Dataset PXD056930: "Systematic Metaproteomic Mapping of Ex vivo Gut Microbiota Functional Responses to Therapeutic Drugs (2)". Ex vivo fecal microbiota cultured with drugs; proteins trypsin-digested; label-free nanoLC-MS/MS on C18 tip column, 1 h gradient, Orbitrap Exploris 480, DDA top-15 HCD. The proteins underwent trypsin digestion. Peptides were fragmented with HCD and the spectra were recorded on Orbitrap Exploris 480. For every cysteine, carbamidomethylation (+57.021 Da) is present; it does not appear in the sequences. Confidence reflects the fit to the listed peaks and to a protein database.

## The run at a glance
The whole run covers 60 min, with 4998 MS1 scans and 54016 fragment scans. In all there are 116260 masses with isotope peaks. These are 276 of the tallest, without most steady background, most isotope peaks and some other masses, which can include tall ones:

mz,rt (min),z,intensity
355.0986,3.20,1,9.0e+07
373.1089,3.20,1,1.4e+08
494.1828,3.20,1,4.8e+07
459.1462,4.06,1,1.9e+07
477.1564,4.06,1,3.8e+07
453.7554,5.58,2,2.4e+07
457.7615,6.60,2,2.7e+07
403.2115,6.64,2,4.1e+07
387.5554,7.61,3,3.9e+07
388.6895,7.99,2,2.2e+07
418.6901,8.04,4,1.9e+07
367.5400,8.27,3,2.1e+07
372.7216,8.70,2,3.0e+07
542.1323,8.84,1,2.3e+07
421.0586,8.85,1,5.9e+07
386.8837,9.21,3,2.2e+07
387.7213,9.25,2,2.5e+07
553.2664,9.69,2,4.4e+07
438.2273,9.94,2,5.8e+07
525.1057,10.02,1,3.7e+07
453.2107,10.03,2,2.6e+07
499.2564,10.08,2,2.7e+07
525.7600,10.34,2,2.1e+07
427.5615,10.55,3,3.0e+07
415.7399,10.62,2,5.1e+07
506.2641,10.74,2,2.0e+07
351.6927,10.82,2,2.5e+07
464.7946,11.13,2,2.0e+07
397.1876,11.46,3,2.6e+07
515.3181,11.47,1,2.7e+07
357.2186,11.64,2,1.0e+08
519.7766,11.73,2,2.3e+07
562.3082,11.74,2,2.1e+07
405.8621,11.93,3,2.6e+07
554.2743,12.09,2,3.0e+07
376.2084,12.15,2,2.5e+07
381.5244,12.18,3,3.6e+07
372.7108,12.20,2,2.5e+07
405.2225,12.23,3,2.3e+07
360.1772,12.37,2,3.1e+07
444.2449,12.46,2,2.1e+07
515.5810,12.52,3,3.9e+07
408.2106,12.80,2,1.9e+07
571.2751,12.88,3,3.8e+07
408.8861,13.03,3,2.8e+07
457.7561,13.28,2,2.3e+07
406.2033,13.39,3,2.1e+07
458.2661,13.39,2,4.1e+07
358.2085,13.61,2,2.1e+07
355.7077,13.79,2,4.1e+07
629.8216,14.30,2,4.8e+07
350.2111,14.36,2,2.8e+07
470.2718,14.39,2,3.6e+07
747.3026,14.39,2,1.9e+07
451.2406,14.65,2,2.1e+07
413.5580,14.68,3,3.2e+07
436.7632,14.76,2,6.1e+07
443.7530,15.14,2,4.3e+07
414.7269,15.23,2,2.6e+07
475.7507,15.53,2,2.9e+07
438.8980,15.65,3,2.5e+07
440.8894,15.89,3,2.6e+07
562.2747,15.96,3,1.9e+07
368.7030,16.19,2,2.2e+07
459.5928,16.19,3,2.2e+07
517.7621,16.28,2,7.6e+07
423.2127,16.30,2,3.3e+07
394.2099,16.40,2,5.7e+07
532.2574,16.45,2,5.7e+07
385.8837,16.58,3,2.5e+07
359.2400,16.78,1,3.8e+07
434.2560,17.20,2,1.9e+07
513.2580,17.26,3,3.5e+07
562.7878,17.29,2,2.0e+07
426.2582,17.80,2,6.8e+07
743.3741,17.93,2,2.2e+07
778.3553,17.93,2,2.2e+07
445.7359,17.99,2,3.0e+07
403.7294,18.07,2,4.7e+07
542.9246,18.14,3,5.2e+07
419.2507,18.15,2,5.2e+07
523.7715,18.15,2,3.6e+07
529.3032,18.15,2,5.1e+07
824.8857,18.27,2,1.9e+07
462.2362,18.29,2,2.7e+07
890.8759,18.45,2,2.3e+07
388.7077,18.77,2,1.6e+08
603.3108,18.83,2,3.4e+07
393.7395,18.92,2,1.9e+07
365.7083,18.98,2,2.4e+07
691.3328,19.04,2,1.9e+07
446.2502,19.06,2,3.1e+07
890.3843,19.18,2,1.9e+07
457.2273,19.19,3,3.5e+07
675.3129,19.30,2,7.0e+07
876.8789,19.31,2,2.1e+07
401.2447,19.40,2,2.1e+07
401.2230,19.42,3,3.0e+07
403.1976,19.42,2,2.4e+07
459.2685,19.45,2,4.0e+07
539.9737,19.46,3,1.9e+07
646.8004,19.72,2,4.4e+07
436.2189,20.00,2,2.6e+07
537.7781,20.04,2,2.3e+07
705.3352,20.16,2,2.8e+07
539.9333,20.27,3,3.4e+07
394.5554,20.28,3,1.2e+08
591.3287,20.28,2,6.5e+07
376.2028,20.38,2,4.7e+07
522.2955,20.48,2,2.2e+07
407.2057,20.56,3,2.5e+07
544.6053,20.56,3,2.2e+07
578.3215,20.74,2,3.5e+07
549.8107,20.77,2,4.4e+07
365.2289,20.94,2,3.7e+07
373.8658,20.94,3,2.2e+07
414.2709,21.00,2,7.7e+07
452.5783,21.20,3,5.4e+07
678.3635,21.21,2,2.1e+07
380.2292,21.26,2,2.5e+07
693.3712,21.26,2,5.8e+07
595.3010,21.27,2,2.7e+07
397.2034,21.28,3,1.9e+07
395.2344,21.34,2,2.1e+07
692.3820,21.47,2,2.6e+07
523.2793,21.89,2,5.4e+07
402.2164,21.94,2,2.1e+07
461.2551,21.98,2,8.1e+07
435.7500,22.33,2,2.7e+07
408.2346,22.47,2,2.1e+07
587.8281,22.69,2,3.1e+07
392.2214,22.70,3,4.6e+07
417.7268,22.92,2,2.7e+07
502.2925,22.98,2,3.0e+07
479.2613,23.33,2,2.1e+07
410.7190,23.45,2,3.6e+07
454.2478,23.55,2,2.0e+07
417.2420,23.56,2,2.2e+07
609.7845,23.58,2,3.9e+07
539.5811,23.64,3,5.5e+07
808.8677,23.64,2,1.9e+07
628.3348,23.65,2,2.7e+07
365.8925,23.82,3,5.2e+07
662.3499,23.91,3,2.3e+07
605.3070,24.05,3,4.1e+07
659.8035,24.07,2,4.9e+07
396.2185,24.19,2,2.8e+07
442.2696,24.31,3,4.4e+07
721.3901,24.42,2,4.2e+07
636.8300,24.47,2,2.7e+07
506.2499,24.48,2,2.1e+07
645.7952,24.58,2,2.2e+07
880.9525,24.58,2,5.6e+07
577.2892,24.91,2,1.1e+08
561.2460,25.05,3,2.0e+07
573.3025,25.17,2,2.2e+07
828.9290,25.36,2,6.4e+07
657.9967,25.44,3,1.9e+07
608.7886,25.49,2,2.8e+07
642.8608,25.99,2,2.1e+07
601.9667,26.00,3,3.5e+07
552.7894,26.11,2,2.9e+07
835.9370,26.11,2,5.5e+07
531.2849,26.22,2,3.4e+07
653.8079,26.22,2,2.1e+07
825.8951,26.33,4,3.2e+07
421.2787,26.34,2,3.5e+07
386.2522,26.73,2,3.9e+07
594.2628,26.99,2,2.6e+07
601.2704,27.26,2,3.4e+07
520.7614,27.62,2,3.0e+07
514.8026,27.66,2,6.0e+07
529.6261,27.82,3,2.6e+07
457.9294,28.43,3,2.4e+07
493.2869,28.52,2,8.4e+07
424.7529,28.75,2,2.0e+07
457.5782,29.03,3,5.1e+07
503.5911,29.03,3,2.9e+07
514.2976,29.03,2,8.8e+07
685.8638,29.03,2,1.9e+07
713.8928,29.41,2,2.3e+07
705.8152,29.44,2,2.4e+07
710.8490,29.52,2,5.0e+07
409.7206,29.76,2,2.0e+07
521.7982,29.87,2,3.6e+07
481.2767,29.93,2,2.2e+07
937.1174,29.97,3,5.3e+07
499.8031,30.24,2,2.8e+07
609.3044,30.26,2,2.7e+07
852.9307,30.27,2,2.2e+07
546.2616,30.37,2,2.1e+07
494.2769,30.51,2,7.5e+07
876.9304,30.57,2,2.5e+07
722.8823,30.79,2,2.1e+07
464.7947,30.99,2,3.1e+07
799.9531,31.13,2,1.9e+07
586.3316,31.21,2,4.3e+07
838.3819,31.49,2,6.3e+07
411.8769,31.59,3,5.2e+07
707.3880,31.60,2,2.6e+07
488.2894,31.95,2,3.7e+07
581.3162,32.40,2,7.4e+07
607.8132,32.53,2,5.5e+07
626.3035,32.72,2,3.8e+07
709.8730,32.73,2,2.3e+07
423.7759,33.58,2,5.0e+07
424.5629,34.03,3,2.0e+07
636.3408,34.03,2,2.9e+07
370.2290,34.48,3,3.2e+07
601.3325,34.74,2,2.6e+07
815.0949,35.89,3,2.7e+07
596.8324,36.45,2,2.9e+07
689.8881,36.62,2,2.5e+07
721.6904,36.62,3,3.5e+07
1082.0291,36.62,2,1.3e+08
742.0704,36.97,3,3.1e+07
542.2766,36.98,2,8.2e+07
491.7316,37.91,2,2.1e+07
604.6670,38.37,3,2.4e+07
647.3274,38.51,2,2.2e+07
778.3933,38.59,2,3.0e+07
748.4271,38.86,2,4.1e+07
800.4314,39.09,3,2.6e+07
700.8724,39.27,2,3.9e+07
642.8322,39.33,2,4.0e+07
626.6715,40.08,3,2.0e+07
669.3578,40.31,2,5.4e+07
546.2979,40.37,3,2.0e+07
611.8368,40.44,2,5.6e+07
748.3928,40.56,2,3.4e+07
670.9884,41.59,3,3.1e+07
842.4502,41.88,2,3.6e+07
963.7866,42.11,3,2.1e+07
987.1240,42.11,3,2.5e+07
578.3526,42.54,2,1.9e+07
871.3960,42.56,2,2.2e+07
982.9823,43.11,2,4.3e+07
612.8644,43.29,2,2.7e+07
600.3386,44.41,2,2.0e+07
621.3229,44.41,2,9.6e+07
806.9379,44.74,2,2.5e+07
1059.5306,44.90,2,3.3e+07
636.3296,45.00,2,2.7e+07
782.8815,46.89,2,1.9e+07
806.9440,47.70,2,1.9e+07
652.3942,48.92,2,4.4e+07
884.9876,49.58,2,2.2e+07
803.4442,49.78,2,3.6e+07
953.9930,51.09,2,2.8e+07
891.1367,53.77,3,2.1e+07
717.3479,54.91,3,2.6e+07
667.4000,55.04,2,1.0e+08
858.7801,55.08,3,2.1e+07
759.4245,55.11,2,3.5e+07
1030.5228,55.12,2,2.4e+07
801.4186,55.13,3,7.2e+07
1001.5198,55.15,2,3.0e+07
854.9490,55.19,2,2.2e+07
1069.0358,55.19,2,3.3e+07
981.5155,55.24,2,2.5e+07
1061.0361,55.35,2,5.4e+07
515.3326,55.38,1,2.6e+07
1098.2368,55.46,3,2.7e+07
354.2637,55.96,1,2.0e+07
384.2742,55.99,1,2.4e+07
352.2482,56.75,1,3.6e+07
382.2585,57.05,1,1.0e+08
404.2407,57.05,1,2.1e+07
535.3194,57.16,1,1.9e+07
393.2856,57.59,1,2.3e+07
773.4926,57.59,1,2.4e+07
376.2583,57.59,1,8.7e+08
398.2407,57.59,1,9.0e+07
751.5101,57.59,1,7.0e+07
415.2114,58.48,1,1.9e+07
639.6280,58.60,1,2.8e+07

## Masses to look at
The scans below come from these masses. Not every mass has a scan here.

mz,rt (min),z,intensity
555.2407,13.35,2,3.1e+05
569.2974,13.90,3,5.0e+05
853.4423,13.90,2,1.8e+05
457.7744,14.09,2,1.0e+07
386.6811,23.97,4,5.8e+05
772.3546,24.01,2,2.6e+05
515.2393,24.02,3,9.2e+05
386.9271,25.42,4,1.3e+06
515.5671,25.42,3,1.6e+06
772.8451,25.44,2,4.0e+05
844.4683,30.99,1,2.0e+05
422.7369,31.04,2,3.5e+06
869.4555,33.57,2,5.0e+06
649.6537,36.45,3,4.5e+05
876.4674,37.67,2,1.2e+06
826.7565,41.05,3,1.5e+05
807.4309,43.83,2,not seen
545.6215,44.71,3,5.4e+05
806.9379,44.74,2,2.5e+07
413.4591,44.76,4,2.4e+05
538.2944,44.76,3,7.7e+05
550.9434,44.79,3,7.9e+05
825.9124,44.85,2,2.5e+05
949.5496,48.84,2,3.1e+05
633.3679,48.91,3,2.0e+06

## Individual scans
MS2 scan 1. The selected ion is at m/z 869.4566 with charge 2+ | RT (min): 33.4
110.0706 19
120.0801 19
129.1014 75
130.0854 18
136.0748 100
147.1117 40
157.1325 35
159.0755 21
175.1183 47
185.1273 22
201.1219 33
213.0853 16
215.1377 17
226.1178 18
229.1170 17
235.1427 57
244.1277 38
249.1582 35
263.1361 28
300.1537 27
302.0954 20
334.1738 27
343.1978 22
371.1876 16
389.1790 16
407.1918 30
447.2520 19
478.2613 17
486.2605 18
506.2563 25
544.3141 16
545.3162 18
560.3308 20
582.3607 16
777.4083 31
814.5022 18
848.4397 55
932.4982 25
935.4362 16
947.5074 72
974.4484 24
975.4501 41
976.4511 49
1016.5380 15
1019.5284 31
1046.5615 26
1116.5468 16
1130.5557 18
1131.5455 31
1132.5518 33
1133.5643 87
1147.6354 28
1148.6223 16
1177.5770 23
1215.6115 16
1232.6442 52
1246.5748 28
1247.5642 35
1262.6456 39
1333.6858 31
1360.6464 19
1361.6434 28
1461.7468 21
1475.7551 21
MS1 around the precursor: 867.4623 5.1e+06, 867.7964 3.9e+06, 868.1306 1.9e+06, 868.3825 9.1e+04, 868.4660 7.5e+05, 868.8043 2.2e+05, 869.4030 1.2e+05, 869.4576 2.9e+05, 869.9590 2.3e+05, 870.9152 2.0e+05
Peak annotations: 129.1014 (y1-H2O+) | 130.0854 (y1-NH3+) | 136.0748 (Y immonium) | 147.1117 (y1+) | 226.1178 (internal SGV-H2O) | 235.1427 (a2+) | 244.1277 (internal SGV) | 263.1361 (b2+) | 389.1790 (b4-H2O+) | 407.1918 (b4+) | 447.2520 (y4+) | 478.2613 (a5+) | 506.2563 (b5+) | 560.3308 (y5+) | 932.4982 (y9+) | 1019.5284 (y10+) | 1116.5468 (y11-NH3+) | 1133.5643 (y11+) | 1215.6115 (y12-NH3+) | 1232.6442 (y12+) | 1475.7551 (y15+)
Best match: VYSGVVNSGDTVLNSVK (prob. 0.99)

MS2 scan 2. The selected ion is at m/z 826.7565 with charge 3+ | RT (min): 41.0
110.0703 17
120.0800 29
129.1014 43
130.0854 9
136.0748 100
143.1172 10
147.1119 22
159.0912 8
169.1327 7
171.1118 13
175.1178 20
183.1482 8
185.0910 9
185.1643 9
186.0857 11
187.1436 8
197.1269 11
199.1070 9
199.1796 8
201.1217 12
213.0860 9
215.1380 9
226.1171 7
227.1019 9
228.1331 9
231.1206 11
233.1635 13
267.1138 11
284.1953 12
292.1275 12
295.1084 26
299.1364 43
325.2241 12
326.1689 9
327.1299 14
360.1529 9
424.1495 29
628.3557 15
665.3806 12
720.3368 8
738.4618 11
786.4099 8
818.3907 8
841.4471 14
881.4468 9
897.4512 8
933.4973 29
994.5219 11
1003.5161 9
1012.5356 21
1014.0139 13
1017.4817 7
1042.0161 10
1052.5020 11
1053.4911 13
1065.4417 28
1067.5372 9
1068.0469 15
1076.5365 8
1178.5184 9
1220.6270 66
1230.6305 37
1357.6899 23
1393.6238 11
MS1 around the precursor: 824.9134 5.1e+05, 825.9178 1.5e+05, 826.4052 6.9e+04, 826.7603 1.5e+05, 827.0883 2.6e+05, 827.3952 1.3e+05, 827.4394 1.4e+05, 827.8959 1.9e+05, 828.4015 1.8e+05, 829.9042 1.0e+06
Peak annotations: 110.0703 (H immonium) | 120.0800 (F immonium) | 136.0748 (Y immonium) | 169.1327 (internal PV-CO) | 171.1118 (internal TP-CO) | 175.1178 (y1+) | 185.0910 (internal PS) | 186.0857 (internal QG) | 187.1436 (internal LT-CO) | 197.1269 (internal PV) | 199.1070 (internal TP) | 215.1380 (internal LT) | 227.1019 (internal PE) | 292.1275 (internal YQ) | 299.1364 (a2+) | 325.2241 (internal PVK) | 327.1299 (b2+) | 665.3806 (y5+) | 841.4471 (y14++) | 881.4468 (y7+) | 933.4973 (y16++) | 994.5219 (y8+) | 1003.5161 (y18-H2O++) | 1012.5356 (y18++) | 1067.5372 (y19-H2O++) | 1068.0469 (y19-NH3++) | 1076.5365 (y19++) | 1220.6270 (y10+) | 1357.6899 (y11+)
Best match: YYQGTPSPVKHPELTDMVIFR (prob. 0.99)

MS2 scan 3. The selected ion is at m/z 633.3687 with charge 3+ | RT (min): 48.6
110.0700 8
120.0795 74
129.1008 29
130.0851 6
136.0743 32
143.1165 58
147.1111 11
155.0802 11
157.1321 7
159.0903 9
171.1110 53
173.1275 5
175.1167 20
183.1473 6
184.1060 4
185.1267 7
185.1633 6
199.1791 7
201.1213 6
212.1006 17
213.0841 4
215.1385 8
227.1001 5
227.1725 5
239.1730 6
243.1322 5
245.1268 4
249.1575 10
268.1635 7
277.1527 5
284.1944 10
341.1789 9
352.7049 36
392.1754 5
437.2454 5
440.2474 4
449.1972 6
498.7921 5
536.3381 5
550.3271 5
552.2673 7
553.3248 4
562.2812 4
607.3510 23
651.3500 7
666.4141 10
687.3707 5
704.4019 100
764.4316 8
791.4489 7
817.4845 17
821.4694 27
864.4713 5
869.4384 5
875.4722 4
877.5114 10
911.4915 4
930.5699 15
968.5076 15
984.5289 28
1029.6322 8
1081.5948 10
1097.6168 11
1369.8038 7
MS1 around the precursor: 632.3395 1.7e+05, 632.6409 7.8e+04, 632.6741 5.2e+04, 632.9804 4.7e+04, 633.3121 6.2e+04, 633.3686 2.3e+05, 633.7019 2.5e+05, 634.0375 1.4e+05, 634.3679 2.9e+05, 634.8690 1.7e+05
Peak annotations: 120.0795 (F immonium) | 136.0743 (Y immonium) | 143.1165 (a2+) | 155.0802 (internal PG) | 171.1110 (b2+) | 175.1167 (y1+) | 184.1060 (internal PN-CO) | 199.1791 (internal LL-CO) | 212.1006 (internal PN) | 213.0841 (internal PD) | 227.1725 (internal LL) | 245.1268 (internal FP) | 249.1575 (internal LY-CO) | 268.1635 (internal LPG) | 277.1527 (internal LY) | 341.1789 (internal PDK) | 352.7049 (y6++) | 437.2454 (y3+) | 440.2474 (internal PDKV) | 550.3271 (y4+) | 552.2673 (internal PNPDK) | 553.3248 (internal PDKVL) | 607.3510 (y5+) | 666.4141 (internal PDKVLL) | 687.3707 (y6-NH3+) | 704.4019 (y6+) | 817.4845 (y7+) | 869.4384 (b8+) | 930.5699 (y8+) | 968.5076 (b9+) | 1029.6322 (y9+) | 1081.5948 (b10+) | 1369.8038 (y12+)
Best match: AVFPNPDKVLLPGLYVR (prob. 0.99)

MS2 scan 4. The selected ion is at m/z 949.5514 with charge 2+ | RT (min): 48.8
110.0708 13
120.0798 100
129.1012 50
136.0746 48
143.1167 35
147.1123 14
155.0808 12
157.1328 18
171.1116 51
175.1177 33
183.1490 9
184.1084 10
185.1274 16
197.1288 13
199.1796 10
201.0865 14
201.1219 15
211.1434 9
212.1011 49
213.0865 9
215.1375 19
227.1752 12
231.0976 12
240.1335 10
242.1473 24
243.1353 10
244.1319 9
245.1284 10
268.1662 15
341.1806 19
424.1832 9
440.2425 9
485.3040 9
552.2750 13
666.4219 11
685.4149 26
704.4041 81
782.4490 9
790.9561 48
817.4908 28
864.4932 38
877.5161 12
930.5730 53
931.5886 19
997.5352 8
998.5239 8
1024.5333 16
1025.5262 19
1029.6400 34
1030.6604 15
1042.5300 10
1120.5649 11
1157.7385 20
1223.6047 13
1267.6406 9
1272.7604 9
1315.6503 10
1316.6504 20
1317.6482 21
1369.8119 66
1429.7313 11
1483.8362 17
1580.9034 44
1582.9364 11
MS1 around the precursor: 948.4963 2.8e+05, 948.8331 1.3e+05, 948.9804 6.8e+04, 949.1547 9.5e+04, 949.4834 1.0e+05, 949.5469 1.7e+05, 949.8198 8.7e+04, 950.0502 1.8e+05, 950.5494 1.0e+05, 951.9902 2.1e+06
Same neutral mass as scan 3, in a different charge state and at about the same time. Recurring here: scan 3's b2+, y1+, y6+, y7+, y8+, y9+ and y12+.
Peak annotations: 120.0798 (F immonium) | 136.0746 (Y immonium) | 143.1167 (a2+) | 155.0808 (internal PG) | 171.1116 (b2+) | 175.1177 (y1+) | 183.1490 (internal LP-CO) | 184.1084 (internal PN-CO) | 199.1796 (internal LL-CO) | 211.1434 (internal LP) | 212.1011 (internal PN) | 213.0865 (internal PD) | 227.1752 (internal LL) | 245.1284 (internal FP) | 268.1662 (internal LPG) | 341.1806 (internal PDK) | 424.1832 (internal PNPD) | 552.2750 (internal PNPDK) | 685.4149 (y12++) | 704.4041 (y6+) | 782.4490 (y14-NH3++) | 790.9561 (y14++) | 817.4908 (y7+) | 864.4932 (y15++) | 930.5730 (y8+) | 1029.6400 (y9+) | 1157.7385 (y10+) | 1272.7604 (y11+) | 1369.8119 (y12+) | 1580.9034 (y14+)
Best match: AVFPNPDKVLLPGLYVR (prob. 0.99)

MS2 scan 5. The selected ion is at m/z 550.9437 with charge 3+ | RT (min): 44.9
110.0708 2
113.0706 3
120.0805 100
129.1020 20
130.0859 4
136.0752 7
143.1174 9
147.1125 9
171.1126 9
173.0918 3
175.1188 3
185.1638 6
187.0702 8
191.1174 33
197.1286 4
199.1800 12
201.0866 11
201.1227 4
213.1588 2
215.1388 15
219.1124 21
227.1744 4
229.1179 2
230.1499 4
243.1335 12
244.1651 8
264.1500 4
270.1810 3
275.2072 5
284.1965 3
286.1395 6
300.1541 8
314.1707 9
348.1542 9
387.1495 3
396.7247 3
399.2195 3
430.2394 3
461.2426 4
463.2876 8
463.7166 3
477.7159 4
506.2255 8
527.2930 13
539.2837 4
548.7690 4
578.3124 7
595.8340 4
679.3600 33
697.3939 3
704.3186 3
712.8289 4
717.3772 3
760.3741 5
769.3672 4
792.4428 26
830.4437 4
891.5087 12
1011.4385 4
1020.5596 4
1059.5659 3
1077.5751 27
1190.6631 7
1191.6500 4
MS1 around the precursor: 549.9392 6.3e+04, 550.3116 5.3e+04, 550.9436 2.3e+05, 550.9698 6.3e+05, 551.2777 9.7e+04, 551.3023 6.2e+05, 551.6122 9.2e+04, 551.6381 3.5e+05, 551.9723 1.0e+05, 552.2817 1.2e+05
Peak annotations: 120.0805 (F immonium) | 175.1188 (y1+) | 199.1800 (a2+) | 227.1744 (b2+) | 264.1500 (y5++) | 284.1965 (b3+) | 300.1541 (internal LGE) | 430.2394 (y4+) | 527.2930 (y5+) | 697.3939 (y7+) | 704.3186 (y13-NH3++) | 712.8289 (y13++) | 769.3672 (y14++) | 1011.4385 (b9+)
Best match: LLGEFNLEGIPASPR and a calcium ion in place of two protons (+37.947 Da), position not fixed by the fragments (prob. 0.75)

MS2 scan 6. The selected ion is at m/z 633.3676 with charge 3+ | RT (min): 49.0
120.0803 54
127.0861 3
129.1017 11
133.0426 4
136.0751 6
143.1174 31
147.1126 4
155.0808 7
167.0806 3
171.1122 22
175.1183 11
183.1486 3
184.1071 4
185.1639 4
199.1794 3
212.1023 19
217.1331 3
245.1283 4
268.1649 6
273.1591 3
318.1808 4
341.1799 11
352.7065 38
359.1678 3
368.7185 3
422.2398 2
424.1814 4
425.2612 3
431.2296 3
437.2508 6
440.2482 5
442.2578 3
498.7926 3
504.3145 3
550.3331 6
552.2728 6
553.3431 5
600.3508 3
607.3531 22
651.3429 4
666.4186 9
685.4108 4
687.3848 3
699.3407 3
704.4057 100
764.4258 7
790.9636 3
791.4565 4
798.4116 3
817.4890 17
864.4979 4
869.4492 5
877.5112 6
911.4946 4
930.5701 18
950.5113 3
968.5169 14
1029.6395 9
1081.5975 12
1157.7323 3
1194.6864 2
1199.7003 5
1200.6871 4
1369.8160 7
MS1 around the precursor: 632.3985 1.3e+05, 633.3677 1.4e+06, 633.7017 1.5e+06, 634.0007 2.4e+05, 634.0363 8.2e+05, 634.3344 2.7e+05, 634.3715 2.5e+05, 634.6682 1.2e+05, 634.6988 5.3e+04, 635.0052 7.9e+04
Same precursor as scan 3 and at about the same time. The peaks in common include scan 3's y4+, y5+, y6+, y6++, y7+, y8+, y9+ and y12+.
Peak annotations: 120.0803 (F immonium) | 127.0861 (internal PG-CO) | 136.0751 (Y immonium) | 143.1174 (a2+) | 155.0808 (internal PG) | 171.1122 (b2+) | 175.1183 (y1+) | 184.1071 (internal PN-CO) | 212.1023 (internal PN) | 217.1331 (internal FP-CO) | 245.1283 (internal FP) | 268.1649 (internal LPG) | 318.1808 (b3+) | 341.1799 (internal PDK) | 352.7065 (y6++) | 359.1678 (internal FPN) | 424.1814 (internal PNPD) | 431.2296 (internal PGLY) | 437.2508 (y3+) | 440.2482 (internal PDKV) | 550.3331 (y4+) | 552.2728 (internal PNPDK) | 607.3531 (y5+) | 651.3429 (internal PNPDKV) | 666.4186 (internal PDKVLL) | 685.4108 (y12++) | 687.3848 (y6-NH3+) | 704.4057 (y6+) | 790.9636 (y14++) | 817.4890 (y7+) | 864.4979 (y15++) | 869.4492 (b8+) | 930.5701 (y8+) | 950.5113 (b9-H2O+) | 968.5169 (b9+) | 1029.6395 (y9+) | 1081.5975 (b10+) | 1157.7323 (y10+) | 1194.6864 (b11+) | 1369.8160 (y12+)
Best match: AVFPNPDKVLLPGLYVR (prob. 0.99)

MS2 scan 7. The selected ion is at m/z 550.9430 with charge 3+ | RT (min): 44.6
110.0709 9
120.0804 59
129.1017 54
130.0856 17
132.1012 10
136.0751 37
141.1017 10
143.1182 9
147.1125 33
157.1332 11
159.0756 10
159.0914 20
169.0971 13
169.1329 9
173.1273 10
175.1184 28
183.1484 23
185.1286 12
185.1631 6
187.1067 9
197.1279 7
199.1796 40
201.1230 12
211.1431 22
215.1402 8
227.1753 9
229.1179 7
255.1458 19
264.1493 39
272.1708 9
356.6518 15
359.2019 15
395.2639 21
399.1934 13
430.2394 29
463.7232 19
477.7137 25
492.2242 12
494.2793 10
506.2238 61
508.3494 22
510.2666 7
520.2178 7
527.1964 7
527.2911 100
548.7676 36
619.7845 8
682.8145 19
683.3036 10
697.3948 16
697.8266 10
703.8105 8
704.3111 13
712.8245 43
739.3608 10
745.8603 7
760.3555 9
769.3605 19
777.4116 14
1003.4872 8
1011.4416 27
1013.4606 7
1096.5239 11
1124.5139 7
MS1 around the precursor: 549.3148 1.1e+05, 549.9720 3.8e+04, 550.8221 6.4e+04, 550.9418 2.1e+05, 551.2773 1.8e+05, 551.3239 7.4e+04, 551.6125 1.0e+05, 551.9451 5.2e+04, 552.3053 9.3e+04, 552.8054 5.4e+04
Peak annotations: 120.0804 (F immonium) | 141.1017 (internal PA-CO) | 159.0756 (internal AS) | 169.0971 (internal PA) | 175.1184 (y1+) | 183.1484 (internal IP-CO) | 199.1796 (a2+) | 211.1431 (internal IP) | 227.1753 (b2+) | 255.1458 (y2-NH3+) | 264.1493 (y5++) | 272.1708 (y2+) | 359.2019 (y3+) | 430.2394 (y4+) | 510.2666 (y5-NH3+) | 527.2911 (y5+) | 697.3948 (y7+) | 704.3111 (y13-NH3++) | 712.8245 (y13++) | 760.3555 (y14-H2O++) | 769.3605 (y14++) | 1011.4416 (b9+)
Best match: LLGEFNLEGIPASPR and a calcium ion in place of two protons (+37.947 Da), position not fixed by the fragments (prob. 0.90)

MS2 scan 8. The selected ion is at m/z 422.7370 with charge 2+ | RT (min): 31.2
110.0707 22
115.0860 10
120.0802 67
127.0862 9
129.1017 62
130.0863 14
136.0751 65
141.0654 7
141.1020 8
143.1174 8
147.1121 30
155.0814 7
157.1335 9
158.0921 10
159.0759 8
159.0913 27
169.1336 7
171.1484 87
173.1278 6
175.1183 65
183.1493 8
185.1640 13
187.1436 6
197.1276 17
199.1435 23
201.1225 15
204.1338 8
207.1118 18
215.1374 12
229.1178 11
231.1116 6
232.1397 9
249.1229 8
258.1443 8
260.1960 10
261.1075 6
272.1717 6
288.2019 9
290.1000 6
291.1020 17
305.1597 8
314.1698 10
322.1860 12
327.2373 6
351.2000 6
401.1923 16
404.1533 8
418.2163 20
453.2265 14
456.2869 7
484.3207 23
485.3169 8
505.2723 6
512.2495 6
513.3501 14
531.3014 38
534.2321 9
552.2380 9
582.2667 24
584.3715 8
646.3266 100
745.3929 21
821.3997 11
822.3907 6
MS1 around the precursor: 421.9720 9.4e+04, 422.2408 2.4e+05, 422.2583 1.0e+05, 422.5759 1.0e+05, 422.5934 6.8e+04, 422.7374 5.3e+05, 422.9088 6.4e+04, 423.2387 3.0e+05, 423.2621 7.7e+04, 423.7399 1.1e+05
Peak annotations: 158.0921 (y1-NH3+) | 159.0913 (W immonium) | 171.1484 (a2+) | 175.1183 (y1+) | 199.1435 (b2+) | 232.1397 (y2+) | 314.1698 (b3+) | 401.1923 (y3-NH3+) | 418.2163 (y3+) | 531.3014 (y4+) | 646.3266 (y5+) | 745.3929 (y6+)
Best match: VVDIWGR (prob. 0.99)

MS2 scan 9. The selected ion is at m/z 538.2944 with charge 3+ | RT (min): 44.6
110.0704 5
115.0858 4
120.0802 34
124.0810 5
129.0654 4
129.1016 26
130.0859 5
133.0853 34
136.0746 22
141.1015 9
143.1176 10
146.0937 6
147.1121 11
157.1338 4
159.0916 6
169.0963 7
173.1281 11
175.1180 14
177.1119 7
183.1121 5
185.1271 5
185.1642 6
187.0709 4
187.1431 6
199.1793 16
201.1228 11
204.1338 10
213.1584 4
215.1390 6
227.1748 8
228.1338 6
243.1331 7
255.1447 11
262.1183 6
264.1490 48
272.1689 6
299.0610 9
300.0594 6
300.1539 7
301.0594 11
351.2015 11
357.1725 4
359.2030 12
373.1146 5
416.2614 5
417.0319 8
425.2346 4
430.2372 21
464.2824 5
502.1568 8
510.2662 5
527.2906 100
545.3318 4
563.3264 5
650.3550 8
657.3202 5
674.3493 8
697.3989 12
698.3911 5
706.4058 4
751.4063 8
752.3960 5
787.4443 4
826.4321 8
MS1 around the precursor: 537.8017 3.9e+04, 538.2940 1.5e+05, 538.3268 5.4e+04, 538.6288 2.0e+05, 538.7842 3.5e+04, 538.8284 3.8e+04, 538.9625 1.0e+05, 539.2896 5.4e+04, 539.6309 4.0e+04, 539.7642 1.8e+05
Against scan 7, the neutral mass is about 37.95 Da lighter. Shared peaks include scan 7's b2+, y1+, y2+, y3+, y4+, y5+, y5++ and y7+.
Peak annotations: 120.0802 (F immonium) | 141.1015 (internal PA-CO) | 169.0963 (internal PA) | 175.1180 (y1+) | 187.0709 (internal GE) | 199.1793 (a2+) | 215.1390 (internal LE-CO) | 227.1748 (b2+) | 228.1338 (internal NL) | 243.1331 (internal LE) | 255.1447 (y2-NH3+) | 262.1183 (internal FN) | 264.1490 (y5++) | 272.1689 (y2+) | 300.1539 (internal LGE) | 357.1725 (internal NLE) | 359.2030 (y3+) | 430.2372 (y4+) | 510.2662 (y5-NH3+) | 527.2906 (y5+) | 657.3202 (b6-NH3+) | 674.3493 (b6+) | 697.3989 (y7+) | 787.4443 (b7+) | 826.4321 (y8+)
Best match: LLGEFNLEGIPASPR (prob. 0.99)

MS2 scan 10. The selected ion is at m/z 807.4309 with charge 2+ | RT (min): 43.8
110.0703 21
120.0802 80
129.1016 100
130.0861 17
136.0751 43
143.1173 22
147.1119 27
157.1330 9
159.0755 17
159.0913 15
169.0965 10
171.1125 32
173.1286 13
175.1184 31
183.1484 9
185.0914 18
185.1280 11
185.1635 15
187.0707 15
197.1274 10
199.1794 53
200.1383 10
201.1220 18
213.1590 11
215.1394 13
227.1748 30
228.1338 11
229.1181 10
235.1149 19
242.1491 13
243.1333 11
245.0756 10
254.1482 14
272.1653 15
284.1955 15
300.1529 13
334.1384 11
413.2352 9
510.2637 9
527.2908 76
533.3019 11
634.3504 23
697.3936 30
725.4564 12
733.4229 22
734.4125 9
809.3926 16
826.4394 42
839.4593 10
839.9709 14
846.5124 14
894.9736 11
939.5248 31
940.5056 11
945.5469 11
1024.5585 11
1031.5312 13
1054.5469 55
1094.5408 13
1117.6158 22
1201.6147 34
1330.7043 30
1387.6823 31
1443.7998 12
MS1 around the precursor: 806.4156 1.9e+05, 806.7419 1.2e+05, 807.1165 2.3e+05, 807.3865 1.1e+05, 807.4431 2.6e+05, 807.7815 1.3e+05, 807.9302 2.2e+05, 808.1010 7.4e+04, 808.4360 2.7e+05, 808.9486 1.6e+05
Relative to scan 9, this peptide measures about 0.99 Da heavier. Shared peaks include scan 9's b2+, y1+, y5+, y7+ and y8+.
Peak annotations: 120.0802 (F immonium) | 175.1184 (y1+) | 199.1794 (a2+) | 227.1748 (b2+) | 284.1955 (b3+) | 300.1529 (internal LGE) | 334.1384 (internal GEF) | 413.2352 (b4+) | 510.2637 (y5-NH3+) | 527.2908 (y5+) | 697.3936 (y7+) | 826.4394 (y8+) | 939.5248 (y9+) | 1054.5469 (y10+) | 1201.6147 (y11+) | 1387.6823 (y13+)
Best match: LLGEFN(+0.98)LEGIPASPR (prob. 0.98)

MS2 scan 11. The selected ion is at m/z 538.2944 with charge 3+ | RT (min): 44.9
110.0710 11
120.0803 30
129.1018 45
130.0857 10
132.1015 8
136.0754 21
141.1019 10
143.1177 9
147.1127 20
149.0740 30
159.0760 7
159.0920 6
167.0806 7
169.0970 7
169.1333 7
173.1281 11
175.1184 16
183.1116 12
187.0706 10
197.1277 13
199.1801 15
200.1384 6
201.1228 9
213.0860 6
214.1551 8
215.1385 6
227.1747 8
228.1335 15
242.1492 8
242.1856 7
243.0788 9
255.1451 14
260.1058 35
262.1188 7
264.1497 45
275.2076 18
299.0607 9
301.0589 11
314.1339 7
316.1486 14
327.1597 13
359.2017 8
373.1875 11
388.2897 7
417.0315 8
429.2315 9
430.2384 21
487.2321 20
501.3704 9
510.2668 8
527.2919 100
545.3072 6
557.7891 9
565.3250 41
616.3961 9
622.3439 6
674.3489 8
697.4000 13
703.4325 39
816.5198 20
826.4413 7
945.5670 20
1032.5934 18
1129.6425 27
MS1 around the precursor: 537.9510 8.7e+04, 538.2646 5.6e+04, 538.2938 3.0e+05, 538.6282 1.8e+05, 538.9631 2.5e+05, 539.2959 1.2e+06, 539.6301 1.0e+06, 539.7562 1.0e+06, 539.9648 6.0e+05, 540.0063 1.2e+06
The same precursor as scan 9 and at about the same time. The peaks in common include that scan's b6+, y1+, y3+, y4+, y5+, y5++, y7+ and y8+.
Peak annotations: 120.0803 (F immonium) | 175.1184 (y1+) | 199.1801 (a2+) | 227.1747 (b2+) | 255.1451 (y2-NH3+) | 264.1497 (y5++) | 359.2017 (y3+) | 430.2384 (y4+) | 510.2668 (y5-NH3+) | 527.2919 (y5+) | 674.3489 (b6+) | 697.4000 (y7+) | 826.4413 (y8+)
Best match: LLGEFNLEGIPASPR (prob. 0.99)

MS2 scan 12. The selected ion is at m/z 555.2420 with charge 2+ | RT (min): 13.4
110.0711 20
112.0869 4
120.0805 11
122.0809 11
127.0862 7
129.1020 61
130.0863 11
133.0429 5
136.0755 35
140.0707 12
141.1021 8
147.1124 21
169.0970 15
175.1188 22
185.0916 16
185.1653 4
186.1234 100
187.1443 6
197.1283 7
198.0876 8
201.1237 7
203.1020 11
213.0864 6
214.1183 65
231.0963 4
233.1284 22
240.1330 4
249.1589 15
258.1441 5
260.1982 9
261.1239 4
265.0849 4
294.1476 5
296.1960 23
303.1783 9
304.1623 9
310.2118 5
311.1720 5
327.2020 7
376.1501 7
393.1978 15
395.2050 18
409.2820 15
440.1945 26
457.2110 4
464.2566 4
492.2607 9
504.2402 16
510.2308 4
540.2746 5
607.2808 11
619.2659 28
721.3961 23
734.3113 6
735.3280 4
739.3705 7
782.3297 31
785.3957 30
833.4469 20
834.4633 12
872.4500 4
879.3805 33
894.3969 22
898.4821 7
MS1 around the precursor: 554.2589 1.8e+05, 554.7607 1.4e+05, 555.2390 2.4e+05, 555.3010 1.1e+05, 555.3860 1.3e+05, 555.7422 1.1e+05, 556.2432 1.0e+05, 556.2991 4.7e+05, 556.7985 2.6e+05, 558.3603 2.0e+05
Peak annotations: 112.0869 (R-NH3 immonium) | 136.0755 (Y immonium) | 175.1188 (y1+) | 203.1020 (a2+) | 213.0864 (b2-H2O+) | 231.0963 (b2+) | 304.1623 (y2+) | 376.1501 (internal PYD) | 440.1945 (y7++) | 504.2402 (y4+) | 619.2659 (y5+) | 782.3297 (y6+) | 879.3805 (y7+)
Best match: ETPYDAEER (prob. 0.99)

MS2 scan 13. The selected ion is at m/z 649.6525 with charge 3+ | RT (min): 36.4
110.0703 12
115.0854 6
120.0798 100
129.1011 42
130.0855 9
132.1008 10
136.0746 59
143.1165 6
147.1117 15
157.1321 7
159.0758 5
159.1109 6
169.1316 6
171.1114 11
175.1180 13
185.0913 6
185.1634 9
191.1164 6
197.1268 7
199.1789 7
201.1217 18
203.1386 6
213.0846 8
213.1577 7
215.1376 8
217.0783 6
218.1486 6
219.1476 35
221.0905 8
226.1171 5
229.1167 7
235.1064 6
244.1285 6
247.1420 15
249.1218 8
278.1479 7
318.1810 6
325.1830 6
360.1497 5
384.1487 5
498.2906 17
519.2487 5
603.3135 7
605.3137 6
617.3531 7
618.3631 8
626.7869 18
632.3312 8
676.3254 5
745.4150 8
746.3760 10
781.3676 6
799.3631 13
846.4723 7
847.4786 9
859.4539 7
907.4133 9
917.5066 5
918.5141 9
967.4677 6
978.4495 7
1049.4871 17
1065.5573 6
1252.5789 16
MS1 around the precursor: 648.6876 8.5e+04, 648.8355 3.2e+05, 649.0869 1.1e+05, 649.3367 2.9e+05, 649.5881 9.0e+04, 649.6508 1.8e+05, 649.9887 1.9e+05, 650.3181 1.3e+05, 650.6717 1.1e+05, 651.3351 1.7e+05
Peak annotations: 120.0798 (F immonium) | 136.0746 (Y immonium) | 175.1180 (y1+) | 221.0905 (b2+) | 384.1487 (b3+) | 626.7869 (y11++) | 676.3254 (y12++) | 1252.5789 (y11+)
Best match: YGYVIVPTSFEKDESGR (prob. 0.90)

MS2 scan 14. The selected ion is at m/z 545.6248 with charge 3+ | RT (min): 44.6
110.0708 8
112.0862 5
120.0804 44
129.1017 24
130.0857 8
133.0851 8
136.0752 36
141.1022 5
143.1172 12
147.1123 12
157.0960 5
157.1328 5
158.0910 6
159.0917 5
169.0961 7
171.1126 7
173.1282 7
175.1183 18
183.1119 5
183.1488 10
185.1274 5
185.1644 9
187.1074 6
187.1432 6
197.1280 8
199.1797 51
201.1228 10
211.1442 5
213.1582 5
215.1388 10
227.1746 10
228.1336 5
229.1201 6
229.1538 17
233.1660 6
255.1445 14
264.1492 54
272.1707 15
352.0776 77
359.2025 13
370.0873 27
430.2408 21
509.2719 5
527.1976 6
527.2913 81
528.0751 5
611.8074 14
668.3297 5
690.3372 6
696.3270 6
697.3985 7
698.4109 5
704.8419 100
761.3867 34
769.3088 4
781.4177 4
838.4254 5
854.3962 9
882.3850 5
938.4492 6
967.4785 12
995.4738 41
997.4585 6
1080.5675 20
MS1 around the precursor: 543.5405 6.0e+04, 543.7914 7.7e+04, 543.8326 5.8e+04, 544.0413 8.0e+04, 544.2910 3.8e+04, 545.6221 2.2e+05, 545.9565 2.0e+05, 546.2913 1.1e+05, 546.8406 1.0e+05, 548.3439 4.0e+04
Compared with scan 9, this peptide measures about 21.99 Da heavier. The peaks in common include scan 9's b2+, y1+, y2+, y3+, y4+, y5+, y5++ and y7+. Shifted by that mass: that scan's b6+ to 696.3270.
Peak annotations: 112.0862 (R-NH3 immonium) | 120.0804 (F immonium) | 141.1022 (internal PA-CO) | 143.1172 (internal LG-CO) | 158.0910 (y1-NH3+) | 169.0961 (internal PA) | 171.1126 (internal LG) | 175.1183 (y1+) | 183.1488 (internal IP-CO) | 199.1797 (a2+) | 211.1442 (internal IP) | 227.1746 (b2+) | 228.1336 (internal NL) | 255.1445 (y2-NH3+) | 264.1492 (y5++) | 272.1707 (y2+) | 359.2025 (y3+) | 430.2408 (y4+) | 527.2913 (y5+) | 696.3270 (b6+) | 697.3985 (y7+) | 704.8419 (y13++) | 761.3867 (y14++) | 938.4492 (b8+) | 967.4785 (a9+) | 995.4738 (b9+)
Best match: LLGEFNLEGIPASPR with a sodium ion in place of a proton (+21.982 Da) (unlocalised) (prob. 0.90)

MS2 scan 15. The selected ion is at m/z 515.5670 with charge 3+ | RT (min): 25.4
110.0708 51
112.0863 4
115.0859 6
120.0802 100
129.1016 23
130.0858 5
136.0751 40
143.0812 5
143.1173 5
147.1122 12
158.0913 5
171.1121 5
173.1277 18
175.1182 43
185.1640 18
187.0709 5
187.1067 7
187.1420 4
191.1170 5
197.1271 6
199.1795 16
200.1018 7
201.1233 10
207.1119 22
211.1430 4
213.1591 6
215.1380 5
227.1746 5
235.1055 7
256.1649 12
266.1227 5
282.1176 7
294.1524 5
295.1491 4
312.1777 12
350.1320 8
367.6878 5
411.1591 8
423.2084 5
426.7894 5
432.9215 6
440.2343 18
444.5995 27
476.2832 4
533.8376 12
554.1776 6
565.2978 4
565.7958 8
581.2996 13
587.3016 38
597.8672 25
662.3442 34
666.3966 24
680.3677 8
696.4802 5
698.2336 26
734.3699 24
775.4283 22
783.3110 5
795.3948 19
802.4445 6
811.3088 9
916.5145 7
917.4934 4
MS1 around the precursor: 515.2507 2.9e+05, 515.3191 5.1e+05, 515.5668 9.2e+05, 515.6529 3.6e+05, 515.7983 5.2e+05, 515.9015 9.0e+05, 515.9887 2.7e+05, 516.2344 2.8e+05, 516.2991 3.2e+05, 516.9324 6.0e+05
Peak annotations: 110.0708 (H immonium) | 112.0863 (R-NH3 immonium) | 120.0802 (F immonium) | 158.0913 (y1-NH3+) | 175.1182 (y1+) | 266.1227 (internal QH) | 282.1176 (b3+) | 294.1524 (y4++) | 295.1491 (y2-NH3+) | 312.1777 (y2+) | 367.6878 (y5++) | 411.1591 (b4+) | 423.2084 (y3-NH3+) | 440.2343 (y3+) | 587.3016 (y4+) | 698.2336 (b7+) | 734.3699 (y5+)
Best match: GSHEN(+0.98)GDIFFQHR (prob. 0.95)

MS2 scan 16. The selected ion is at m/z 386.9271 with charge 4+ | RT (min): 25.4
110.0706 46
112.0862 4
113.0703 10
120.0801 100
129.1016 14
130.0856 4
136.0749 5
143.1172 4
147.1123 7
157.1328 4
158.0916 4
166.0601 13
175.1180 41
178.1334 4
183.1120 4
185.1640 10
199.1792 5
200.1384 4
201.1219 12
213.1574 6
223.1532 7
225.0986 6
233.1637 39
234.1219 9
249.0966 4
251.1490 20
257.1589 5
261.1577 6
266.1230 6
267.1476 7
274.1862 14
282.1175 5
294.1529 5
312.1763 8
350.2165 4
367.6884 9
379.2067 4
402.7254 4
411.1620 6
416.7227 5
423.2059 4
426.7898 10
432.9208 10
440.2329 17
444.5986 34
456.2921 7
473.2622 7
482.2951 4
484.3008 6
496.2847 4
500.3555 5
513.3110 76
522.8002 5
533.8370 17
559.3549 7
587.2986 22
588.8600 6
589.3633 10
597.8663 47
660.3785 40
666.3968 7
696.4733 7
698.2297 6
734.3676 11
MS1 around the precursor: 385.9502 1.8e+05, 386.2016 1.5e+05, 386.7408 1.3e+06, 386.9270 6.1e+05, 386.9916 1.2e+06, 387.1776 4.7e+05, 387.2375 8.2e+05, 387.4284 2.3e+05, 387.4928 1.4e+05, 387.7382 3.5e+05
The same neutral mass as scan 15, at another charge and at about the same time. Shared peaks include scan 15's b7+, y1+, y2+, y3+, y4+, y4++, y5+ and y5++.
Peak annotations: 110.0706 (H immonium) | 112.0862 (R-NH3 immonium) | 120.0801 (F immonium) | 158.0916 (y1-NH3+) | 175.1180 (y1+) | 282.1175 (b3+) | 294.1529 (y4++) | 312.1763 (y2+) | 367.6884 (y5++) | 411.1620 (b4+) | 423.2059 (y3-NH3+) | 440.2329 (y3+) | 587.2986 (y4+) | 698.2297 (b7+) | 734.3676 (y5+)
Best match: GSHEN(+0.98)GDIFFQHR (prob. 0.95)

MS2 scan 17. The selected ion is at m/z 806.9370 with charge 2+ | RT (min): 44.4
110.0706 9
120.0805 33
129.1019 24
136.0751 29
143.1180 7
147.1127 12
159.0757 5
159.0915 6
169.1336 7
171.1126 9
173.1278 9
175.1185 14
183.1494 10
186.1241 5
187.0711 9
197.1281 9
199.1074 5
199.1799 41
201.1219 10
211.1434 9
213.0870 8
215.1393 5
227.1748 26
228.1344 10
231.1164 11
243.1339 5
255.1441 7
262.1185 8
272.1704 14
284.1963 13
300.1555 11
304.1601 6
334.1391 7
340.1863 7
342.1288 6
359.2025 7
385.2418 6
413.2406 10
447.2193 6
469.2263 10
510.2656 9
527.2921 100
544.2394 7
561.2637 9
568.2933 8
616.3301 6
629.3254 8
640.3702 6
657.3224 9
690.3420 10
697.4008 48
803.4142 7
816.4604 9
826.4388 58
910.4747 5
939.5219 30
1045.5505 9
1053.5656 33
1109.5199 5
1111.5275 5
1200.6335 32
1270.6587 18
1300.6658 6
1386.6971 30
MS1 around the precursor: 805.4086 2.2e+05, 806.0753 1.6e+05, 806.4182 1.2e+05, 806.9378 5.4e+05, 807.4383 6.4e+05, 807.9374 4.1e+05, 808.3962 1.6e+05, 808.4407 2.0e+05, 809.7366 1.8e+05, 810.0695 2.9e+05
Same neutral mass as scan 9, in a different charge state and at about the same time. Shared peaks include that scan's b2+, y1+, y2+, y3+, y5+, y7+ and y8+.
Peak annotations: 120.0805 (F immonium) | 143.1180 (internal LG-CO) | 159.0757 (internal AS) | 171.1126 (internal LG) | 175.1185 (y1+) | 183.1494 (internal IP-CO) | 187.0711 (internal GE) | 199.1799 (a2+) | 211.1434 (internal IP) | 215.1393 (internal LE-CO) | 227.1748 (b2+) | 228.1344 (internal NL) | 243.1339 (internal LE) | 255.1441 (y2-NH3+) | 262.1185 (internal FN) | 272.1704 (y2+) | 284.1963 (b3+) | 300.1555 (internal LGE) | 334.1391 (internal GEF) | 359.2025 (y3+) | 385.2418 (a4+) | 413.2406 (b4+) | 447.2193 (internal LGEF) | 510.2656 (y5-NH3+) | 527.2921 (y5+) | 640.3702 (y6+) | 657.3224 (b6-NH3+) | 697.4008 (y7+) | 826.4388 (y8+) | 939.5219 (y9+) | 1053.5656 (y10+) | 1200.6335 (y11+) | 1386.6971 (y13+)
Best match: LLGEFNLEGIPASPR (prob. 0.99)

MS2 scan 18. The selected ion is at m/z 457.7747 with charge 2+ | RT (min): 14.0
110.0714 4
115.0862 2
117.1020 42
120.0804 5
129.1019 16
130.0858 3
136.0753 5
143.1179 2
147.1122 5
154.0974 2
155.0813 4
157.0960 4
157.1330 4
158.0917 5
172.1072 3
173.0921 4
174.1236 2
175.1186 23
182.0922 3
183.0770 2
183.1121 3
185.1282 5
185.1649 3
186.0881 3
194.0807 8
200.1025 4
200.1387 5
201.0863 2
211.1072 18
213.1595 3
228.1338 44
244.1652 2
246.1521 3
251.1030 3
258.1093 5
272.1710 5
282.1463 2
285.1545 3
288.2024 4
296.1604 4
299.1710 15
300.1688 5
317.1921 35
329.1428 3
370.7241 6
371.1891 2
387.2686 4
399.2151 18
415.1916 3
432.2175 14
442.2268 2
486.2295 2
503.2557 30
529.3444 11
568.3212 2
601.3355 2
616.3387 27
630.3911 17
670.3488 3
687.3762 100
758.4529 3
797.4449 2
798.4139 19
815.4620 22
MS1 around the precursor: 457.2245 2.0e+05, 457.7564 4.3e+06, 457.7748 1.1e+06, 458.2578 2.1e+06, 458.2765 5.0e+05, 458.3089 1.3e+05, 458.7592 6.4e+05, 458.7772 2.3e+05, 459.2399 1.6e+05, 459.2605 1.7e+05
Peak annotations: 129.1019 (a2+) | 157.0960 (b2+) | 158.0917 (y1-NH3+) | 175.1186 (y1+) | 285.1545 (b3+) | 288.2024 (y2+) | 370.7241 (y7-H2O++) | 387.2686 (y3+) | 529.3444 (y5+) | 630.3911 (y6+) | 758.4529 (y7+) | 815.4620 (y8+)
Best match: VGQTAAVIR (prob. 0.95)
Likely interfering peptide: VKALADAAR [z=2] - 317.1921 (y3+) | 432.2175 (y4+) | 503.2557 (y5+) | 616.3387 (y6+) | 687.3762 (y7+)

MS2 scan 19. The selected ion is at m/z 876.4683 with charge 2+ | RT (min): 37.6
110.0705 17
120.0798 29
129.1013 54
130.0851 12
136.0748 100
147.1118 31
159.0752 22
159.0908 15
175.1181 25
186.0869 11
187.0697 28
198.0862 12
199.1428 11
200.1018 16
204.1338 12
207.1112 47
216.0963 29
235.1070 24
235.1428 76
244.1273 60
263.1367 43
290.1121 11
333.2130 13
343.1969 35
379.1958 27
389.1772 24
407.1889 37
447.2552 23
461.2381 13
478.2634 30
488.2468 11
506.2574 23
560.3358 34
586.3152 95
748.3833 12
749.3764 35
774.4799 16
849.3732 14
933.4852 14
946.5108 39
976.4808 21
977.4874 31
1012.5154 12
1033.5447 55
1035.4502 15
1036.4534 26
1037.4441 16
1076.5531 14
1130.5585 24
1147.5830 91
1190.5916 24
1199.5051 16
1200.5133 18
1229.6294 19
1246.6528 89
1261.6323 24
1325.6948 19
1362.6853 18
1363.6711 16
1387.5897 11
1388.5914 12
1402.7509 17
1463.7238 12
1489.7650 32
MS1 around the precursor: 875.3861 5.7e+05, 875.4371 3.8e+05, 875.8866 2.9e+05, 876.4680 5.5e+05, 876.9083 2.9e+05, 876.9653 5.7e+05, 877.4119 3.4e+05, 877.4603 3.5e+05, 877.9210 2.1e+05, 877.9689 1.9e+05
Peak annotations: no ion series assigned
Best match: none found

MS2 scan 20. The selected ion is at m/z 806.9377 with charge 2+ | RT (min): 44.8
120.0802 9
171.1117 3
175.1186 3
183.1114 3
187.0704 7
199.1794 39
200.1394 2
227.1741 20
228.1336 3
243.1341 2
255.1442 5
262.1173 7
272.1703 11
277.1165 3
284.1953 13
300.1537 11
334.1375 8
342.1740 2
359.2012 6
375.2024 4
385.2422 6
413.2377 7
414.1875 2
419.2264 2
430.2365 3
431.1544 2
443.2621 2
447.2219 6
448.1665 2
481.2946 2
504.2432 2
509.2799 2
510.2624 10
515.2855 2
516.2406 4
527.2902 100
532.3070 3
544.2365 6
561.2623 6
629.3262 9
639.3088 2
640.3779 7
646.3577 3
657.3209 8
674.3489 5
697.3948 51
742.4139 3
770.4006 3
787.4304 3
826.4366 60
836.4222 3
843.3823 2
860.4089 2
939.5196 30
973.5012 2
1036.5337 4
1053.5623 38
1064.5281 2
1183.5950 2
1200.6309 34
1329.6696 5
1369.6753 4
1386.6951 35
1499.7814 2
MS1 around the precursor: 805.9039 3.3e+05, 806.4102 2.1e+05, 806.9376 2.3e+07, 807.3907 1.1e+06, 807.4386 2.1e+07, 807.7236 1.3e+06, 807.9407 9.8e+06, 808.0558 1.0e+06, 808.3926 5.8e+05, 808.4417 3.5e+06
The same neutral mass as scan 9, at another charge and at about the same time. The peaks in common include that scan's b7+, y1+, y2+, y3+, y4+, y5+, y7+ and y8+.
Peak annotations: 120.0802 (F immonium) | 171.1117 (internal LG) | 175.1186 (y1+) | 187.0704 (internal GE) | 199.1794 (a2+) | 200.1394 (internal NL-CO) | 227.1741 (b2+) | 228.1336 (internal NL) | 243.1341 (internal LE) | 255.1442 (y2-NH3+) | 262.1173 (internal FN) | 272.1703 (y2+) | 277.1165 (internal EF) | 284.1953 (b3+) | 300.1537 (internal LGE) | 334.1375 (internal GEF) | 342.1740 (y3-NH3+) | 359.2012 (y3+) | 375.2024 (internal FNL) | 385.2422 (a4+) | 413.2377 (b4+) | 430.2365 (y4+) | 447.2219 (internal LGEF) | 504.2432 (internal EFNL) | 509.2799 (y5-H2O+) | 510.2624 (y5-NH3+) | 527.2902 (y5+) | 640.3779 (y6+) | 657.3209 (b6-NH3+) | 674.3489 (b6+) | 697.3948 (y7+) | 770.4006 (b7-NH3+) | 787.4304 (b7+) | 826.4366 (y8+) | 939.5196 (y9+) | 973.5012 (b9+) | 1036.5337 (y10-NH3+) | 1053.5623 (y10+) | 1183.5950 (y11-NH3+) | 1200.6309 (y11+) | 1329.6696 (y12+) | 1369.6753 (y13-NH3+) | 1386.6951 (y13+) | 1499.7814 (y14+)
Best match: LLGEFNLEGIPASPR (prob. 0.99)

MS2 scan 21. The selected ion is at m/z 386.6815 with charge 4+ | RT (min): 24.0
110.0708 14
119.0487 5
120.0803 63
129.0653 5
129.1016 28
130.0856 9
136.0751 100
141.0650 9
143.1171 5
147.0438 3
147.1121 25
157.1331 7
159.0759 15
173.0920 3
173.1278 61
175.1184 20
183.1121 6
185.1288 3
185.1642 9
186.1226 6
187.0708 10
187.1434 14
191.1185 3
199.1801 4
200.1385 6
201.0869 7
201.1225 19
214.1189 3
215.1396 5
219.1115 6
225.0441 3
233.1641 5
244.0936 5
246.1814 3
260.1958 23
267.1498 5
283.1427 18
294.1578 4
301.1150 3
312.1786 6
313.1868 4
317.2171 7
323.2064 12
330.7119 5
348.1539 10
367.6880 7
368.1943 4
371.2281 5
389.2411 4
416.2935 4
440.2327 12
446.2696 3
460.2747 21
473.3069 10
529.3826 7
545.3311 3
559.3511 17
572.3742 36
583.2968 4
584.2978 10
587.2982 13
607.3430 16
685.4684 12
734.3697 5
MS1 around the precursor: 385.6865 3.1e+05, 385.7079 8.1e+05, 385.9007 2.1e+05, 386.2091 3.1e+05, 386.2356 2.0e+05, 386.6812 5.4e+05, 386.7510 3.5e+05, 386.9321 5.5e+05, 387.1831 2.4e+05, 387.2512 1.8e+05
Relative to scan 15, the neutral mass is about 0.98 Da lighter. Shared peaks include that scan's y1+, y2+, y3+, y4+, y4++, y5+ and y5++.
Peak annotations: 110.0708 (H immonium) | 120.0803 (F immonium) | 175.1184 (y1+) | 294.1578 (y4++) | 312.1786 (y2+) | 367.6880 (y5++) | 440.2327 (y3+) | 587.2982 (y4+) | 734.3697 (y5+)
Best match: GSHENGDIFFQHR (prob. 0.90)

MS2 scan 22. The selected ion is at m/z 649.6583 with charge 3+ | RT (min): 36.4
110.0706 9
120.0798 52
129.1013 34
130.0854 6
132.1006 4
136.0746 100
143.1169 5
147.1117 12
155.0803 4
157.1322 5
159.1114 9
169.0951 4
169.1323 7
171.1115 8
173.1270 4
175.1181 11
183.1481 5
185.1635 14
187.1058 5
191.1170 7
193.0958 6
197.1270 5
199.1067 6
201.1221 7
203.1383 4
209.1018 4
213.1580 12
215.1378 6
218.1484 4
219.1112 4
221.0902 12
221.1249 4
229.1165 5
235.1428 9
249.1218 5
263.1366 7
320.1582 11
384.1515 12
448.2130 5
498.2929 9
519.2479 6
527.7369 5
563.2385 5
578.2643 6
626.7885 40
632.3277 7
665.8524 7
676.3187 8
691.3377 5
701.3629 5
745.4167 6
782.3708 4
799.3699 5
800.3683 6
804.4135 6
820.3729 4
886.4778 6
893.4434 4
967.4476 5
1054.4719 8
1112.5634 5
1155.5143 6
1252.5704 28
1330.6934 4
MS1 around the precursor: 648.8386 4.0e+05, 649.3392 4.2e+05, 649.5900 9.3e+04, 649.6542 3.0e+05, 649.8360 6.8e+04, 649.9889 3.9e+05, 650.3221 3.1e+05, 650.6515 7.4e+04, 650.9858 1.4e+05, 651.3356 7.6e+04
The same precursor as scan 13 and at about the same time. Recurring here: that scan's b2+, b3+, y1+, y11+, y11++ and y12++.
Peak annotations: 120.0798 (F immonium) | 136.0746 (Y immonium) | 169.1323 (internal VP-CO) | 171.1115 (internal PT-CO) | 175.1181 (y1+) | 185.1635 (internal VI-CO) | 193.0958 (a2+) | 197.1270 (internal VP) | 199.1067 (internal PT) | 213.1580 (internal VI) | 221.0902 (b2+) | 235.1428 (internal YV-CO) | 263.1366 (internal YV) | 320.1582 (internal GYV) | 384.1515 (b3+) | 448.2130 (y4+) | 527.7369 (y9++) | 563.2385 (y5+) | 578.2643 (y10++) | 626.7885 (y11++) | 676.3187 (y12++) | 691.3377 (y6+) | 820.3729 (y7+) | 967.4476 (y8+) | 1054.4719 (y9+) | 1155.5143 (y10+) | 1252.5704 (y11+)
Best match: YGYVIVPTSFEKDESGR (prob. 0.99)

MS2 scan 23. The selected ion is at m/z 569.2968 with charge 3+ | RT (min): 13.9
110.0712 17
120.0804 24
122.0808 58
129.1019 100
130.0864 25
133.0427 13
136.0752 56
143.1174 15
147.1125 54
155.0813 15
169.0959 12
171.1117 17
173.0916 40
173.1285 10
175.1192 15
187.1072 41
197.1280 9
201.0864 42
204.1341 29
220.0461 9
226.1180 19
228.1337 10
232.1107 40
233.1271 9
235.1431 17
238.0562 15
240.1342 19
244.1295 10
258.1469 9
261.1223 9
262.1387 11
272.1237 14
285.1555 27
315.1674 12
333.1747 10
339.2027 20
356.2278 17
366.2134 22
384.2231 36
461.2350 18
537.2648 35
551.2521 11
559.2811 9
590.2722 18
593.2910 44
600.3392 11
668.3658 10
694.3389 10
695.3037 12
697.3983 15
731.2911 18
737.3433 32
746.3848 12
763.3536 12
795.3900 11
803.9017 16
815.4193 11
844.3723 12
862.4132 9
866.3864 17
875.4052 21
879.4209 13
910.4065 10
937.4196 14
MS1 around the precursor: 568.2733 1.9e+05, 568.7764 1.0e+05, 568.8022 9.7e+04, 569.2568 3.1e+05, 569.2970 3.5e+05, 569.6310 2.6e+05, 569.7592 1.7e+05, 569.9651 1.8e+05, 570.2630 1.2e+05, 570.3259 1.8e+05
Peak annotations: 129.1019 (y1-H2O+) | 130.0864 (y1-NH3+) | 136.0752 (Y immonium) | 147.1125 (y1+) | 187.1072 (a2+) | 204.1341 (y2+) | 285.1555 (b5++) | 315.1674 (y3-H2O+) | 333.1747 (y3+) | 593.2910 (y5+) | 668.3658 (b6+) | 694.3389 (y6+) | 746.3848 (y13++) | 795.3900 (y7+) | 803.9017 (y14++) | 910.4065 (y8+)
Best match: VDTRPVKDTTPYEGK (prob. 0.99)

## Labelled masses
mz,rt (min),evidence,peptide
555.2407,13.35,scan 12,ETPYDAEER
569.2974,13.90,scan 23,VDTRPVKDTTPYEGK
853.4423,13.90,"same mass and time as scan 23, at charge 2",VDTRPVKDTTPYEGK
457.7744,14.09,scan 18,VGQTAAVIR
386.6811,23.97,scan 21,GSHENGDIFFQHR
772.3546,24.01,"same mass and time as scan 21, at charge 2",GSHENGDIFFQHR
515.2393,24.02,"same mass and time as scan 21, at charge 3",GSHENGDIFFQHR
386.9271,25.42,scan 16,GSHEN(+0.98)GDIFFQHR
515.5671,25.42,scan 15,GSHEN(+0.98)GDIFFQHR
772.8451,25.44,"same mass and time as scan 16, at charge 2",GSHEN(+0.98)GDIFFQHR
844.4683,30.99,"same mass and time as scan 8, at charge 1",VVDIWGR
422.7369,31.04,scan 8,VVDIWGR
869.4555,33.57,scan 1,VYSGVVNSGDTVLNSVK
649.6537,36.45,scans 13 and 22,YGYVIVPTSFEKDESGR
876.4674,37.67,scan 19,not assigned
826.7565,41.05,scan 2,YYQGTPSPVKHPELTDMVIFR
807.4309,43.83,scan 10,LLGEFN(+0.98)LEGIPASPR
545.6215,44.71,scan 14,"LLGEFNLEGIPASPR plus a sodium ion in place of a proton (+21.982 Da), site not determined"
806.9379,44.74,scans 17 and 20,LLGEFNLEGIPASPR
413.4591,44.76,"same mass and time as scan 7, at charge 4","LLGEFNLEGIPASPR, carrying a calcium ion in place of two protons (+37.947 Da) at an undetermined site"
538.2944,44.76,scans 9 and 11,LLGEFNLEGIPASPR
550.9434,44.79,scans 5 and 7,LLGEFNLEGIPASPR with a calcium ion in place of two protons (+37.947 Da) (unlocalised)
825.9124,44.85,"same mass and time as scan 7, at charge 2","LLGEFNLEGIPASPR plus a calcium ion in place of two protons (+37.947 Da), site not determined"
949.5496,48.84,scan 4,AVFPNPDKVLLPGLYVR
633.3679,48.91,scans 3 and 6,AVFPNPDKVLLPGLYVR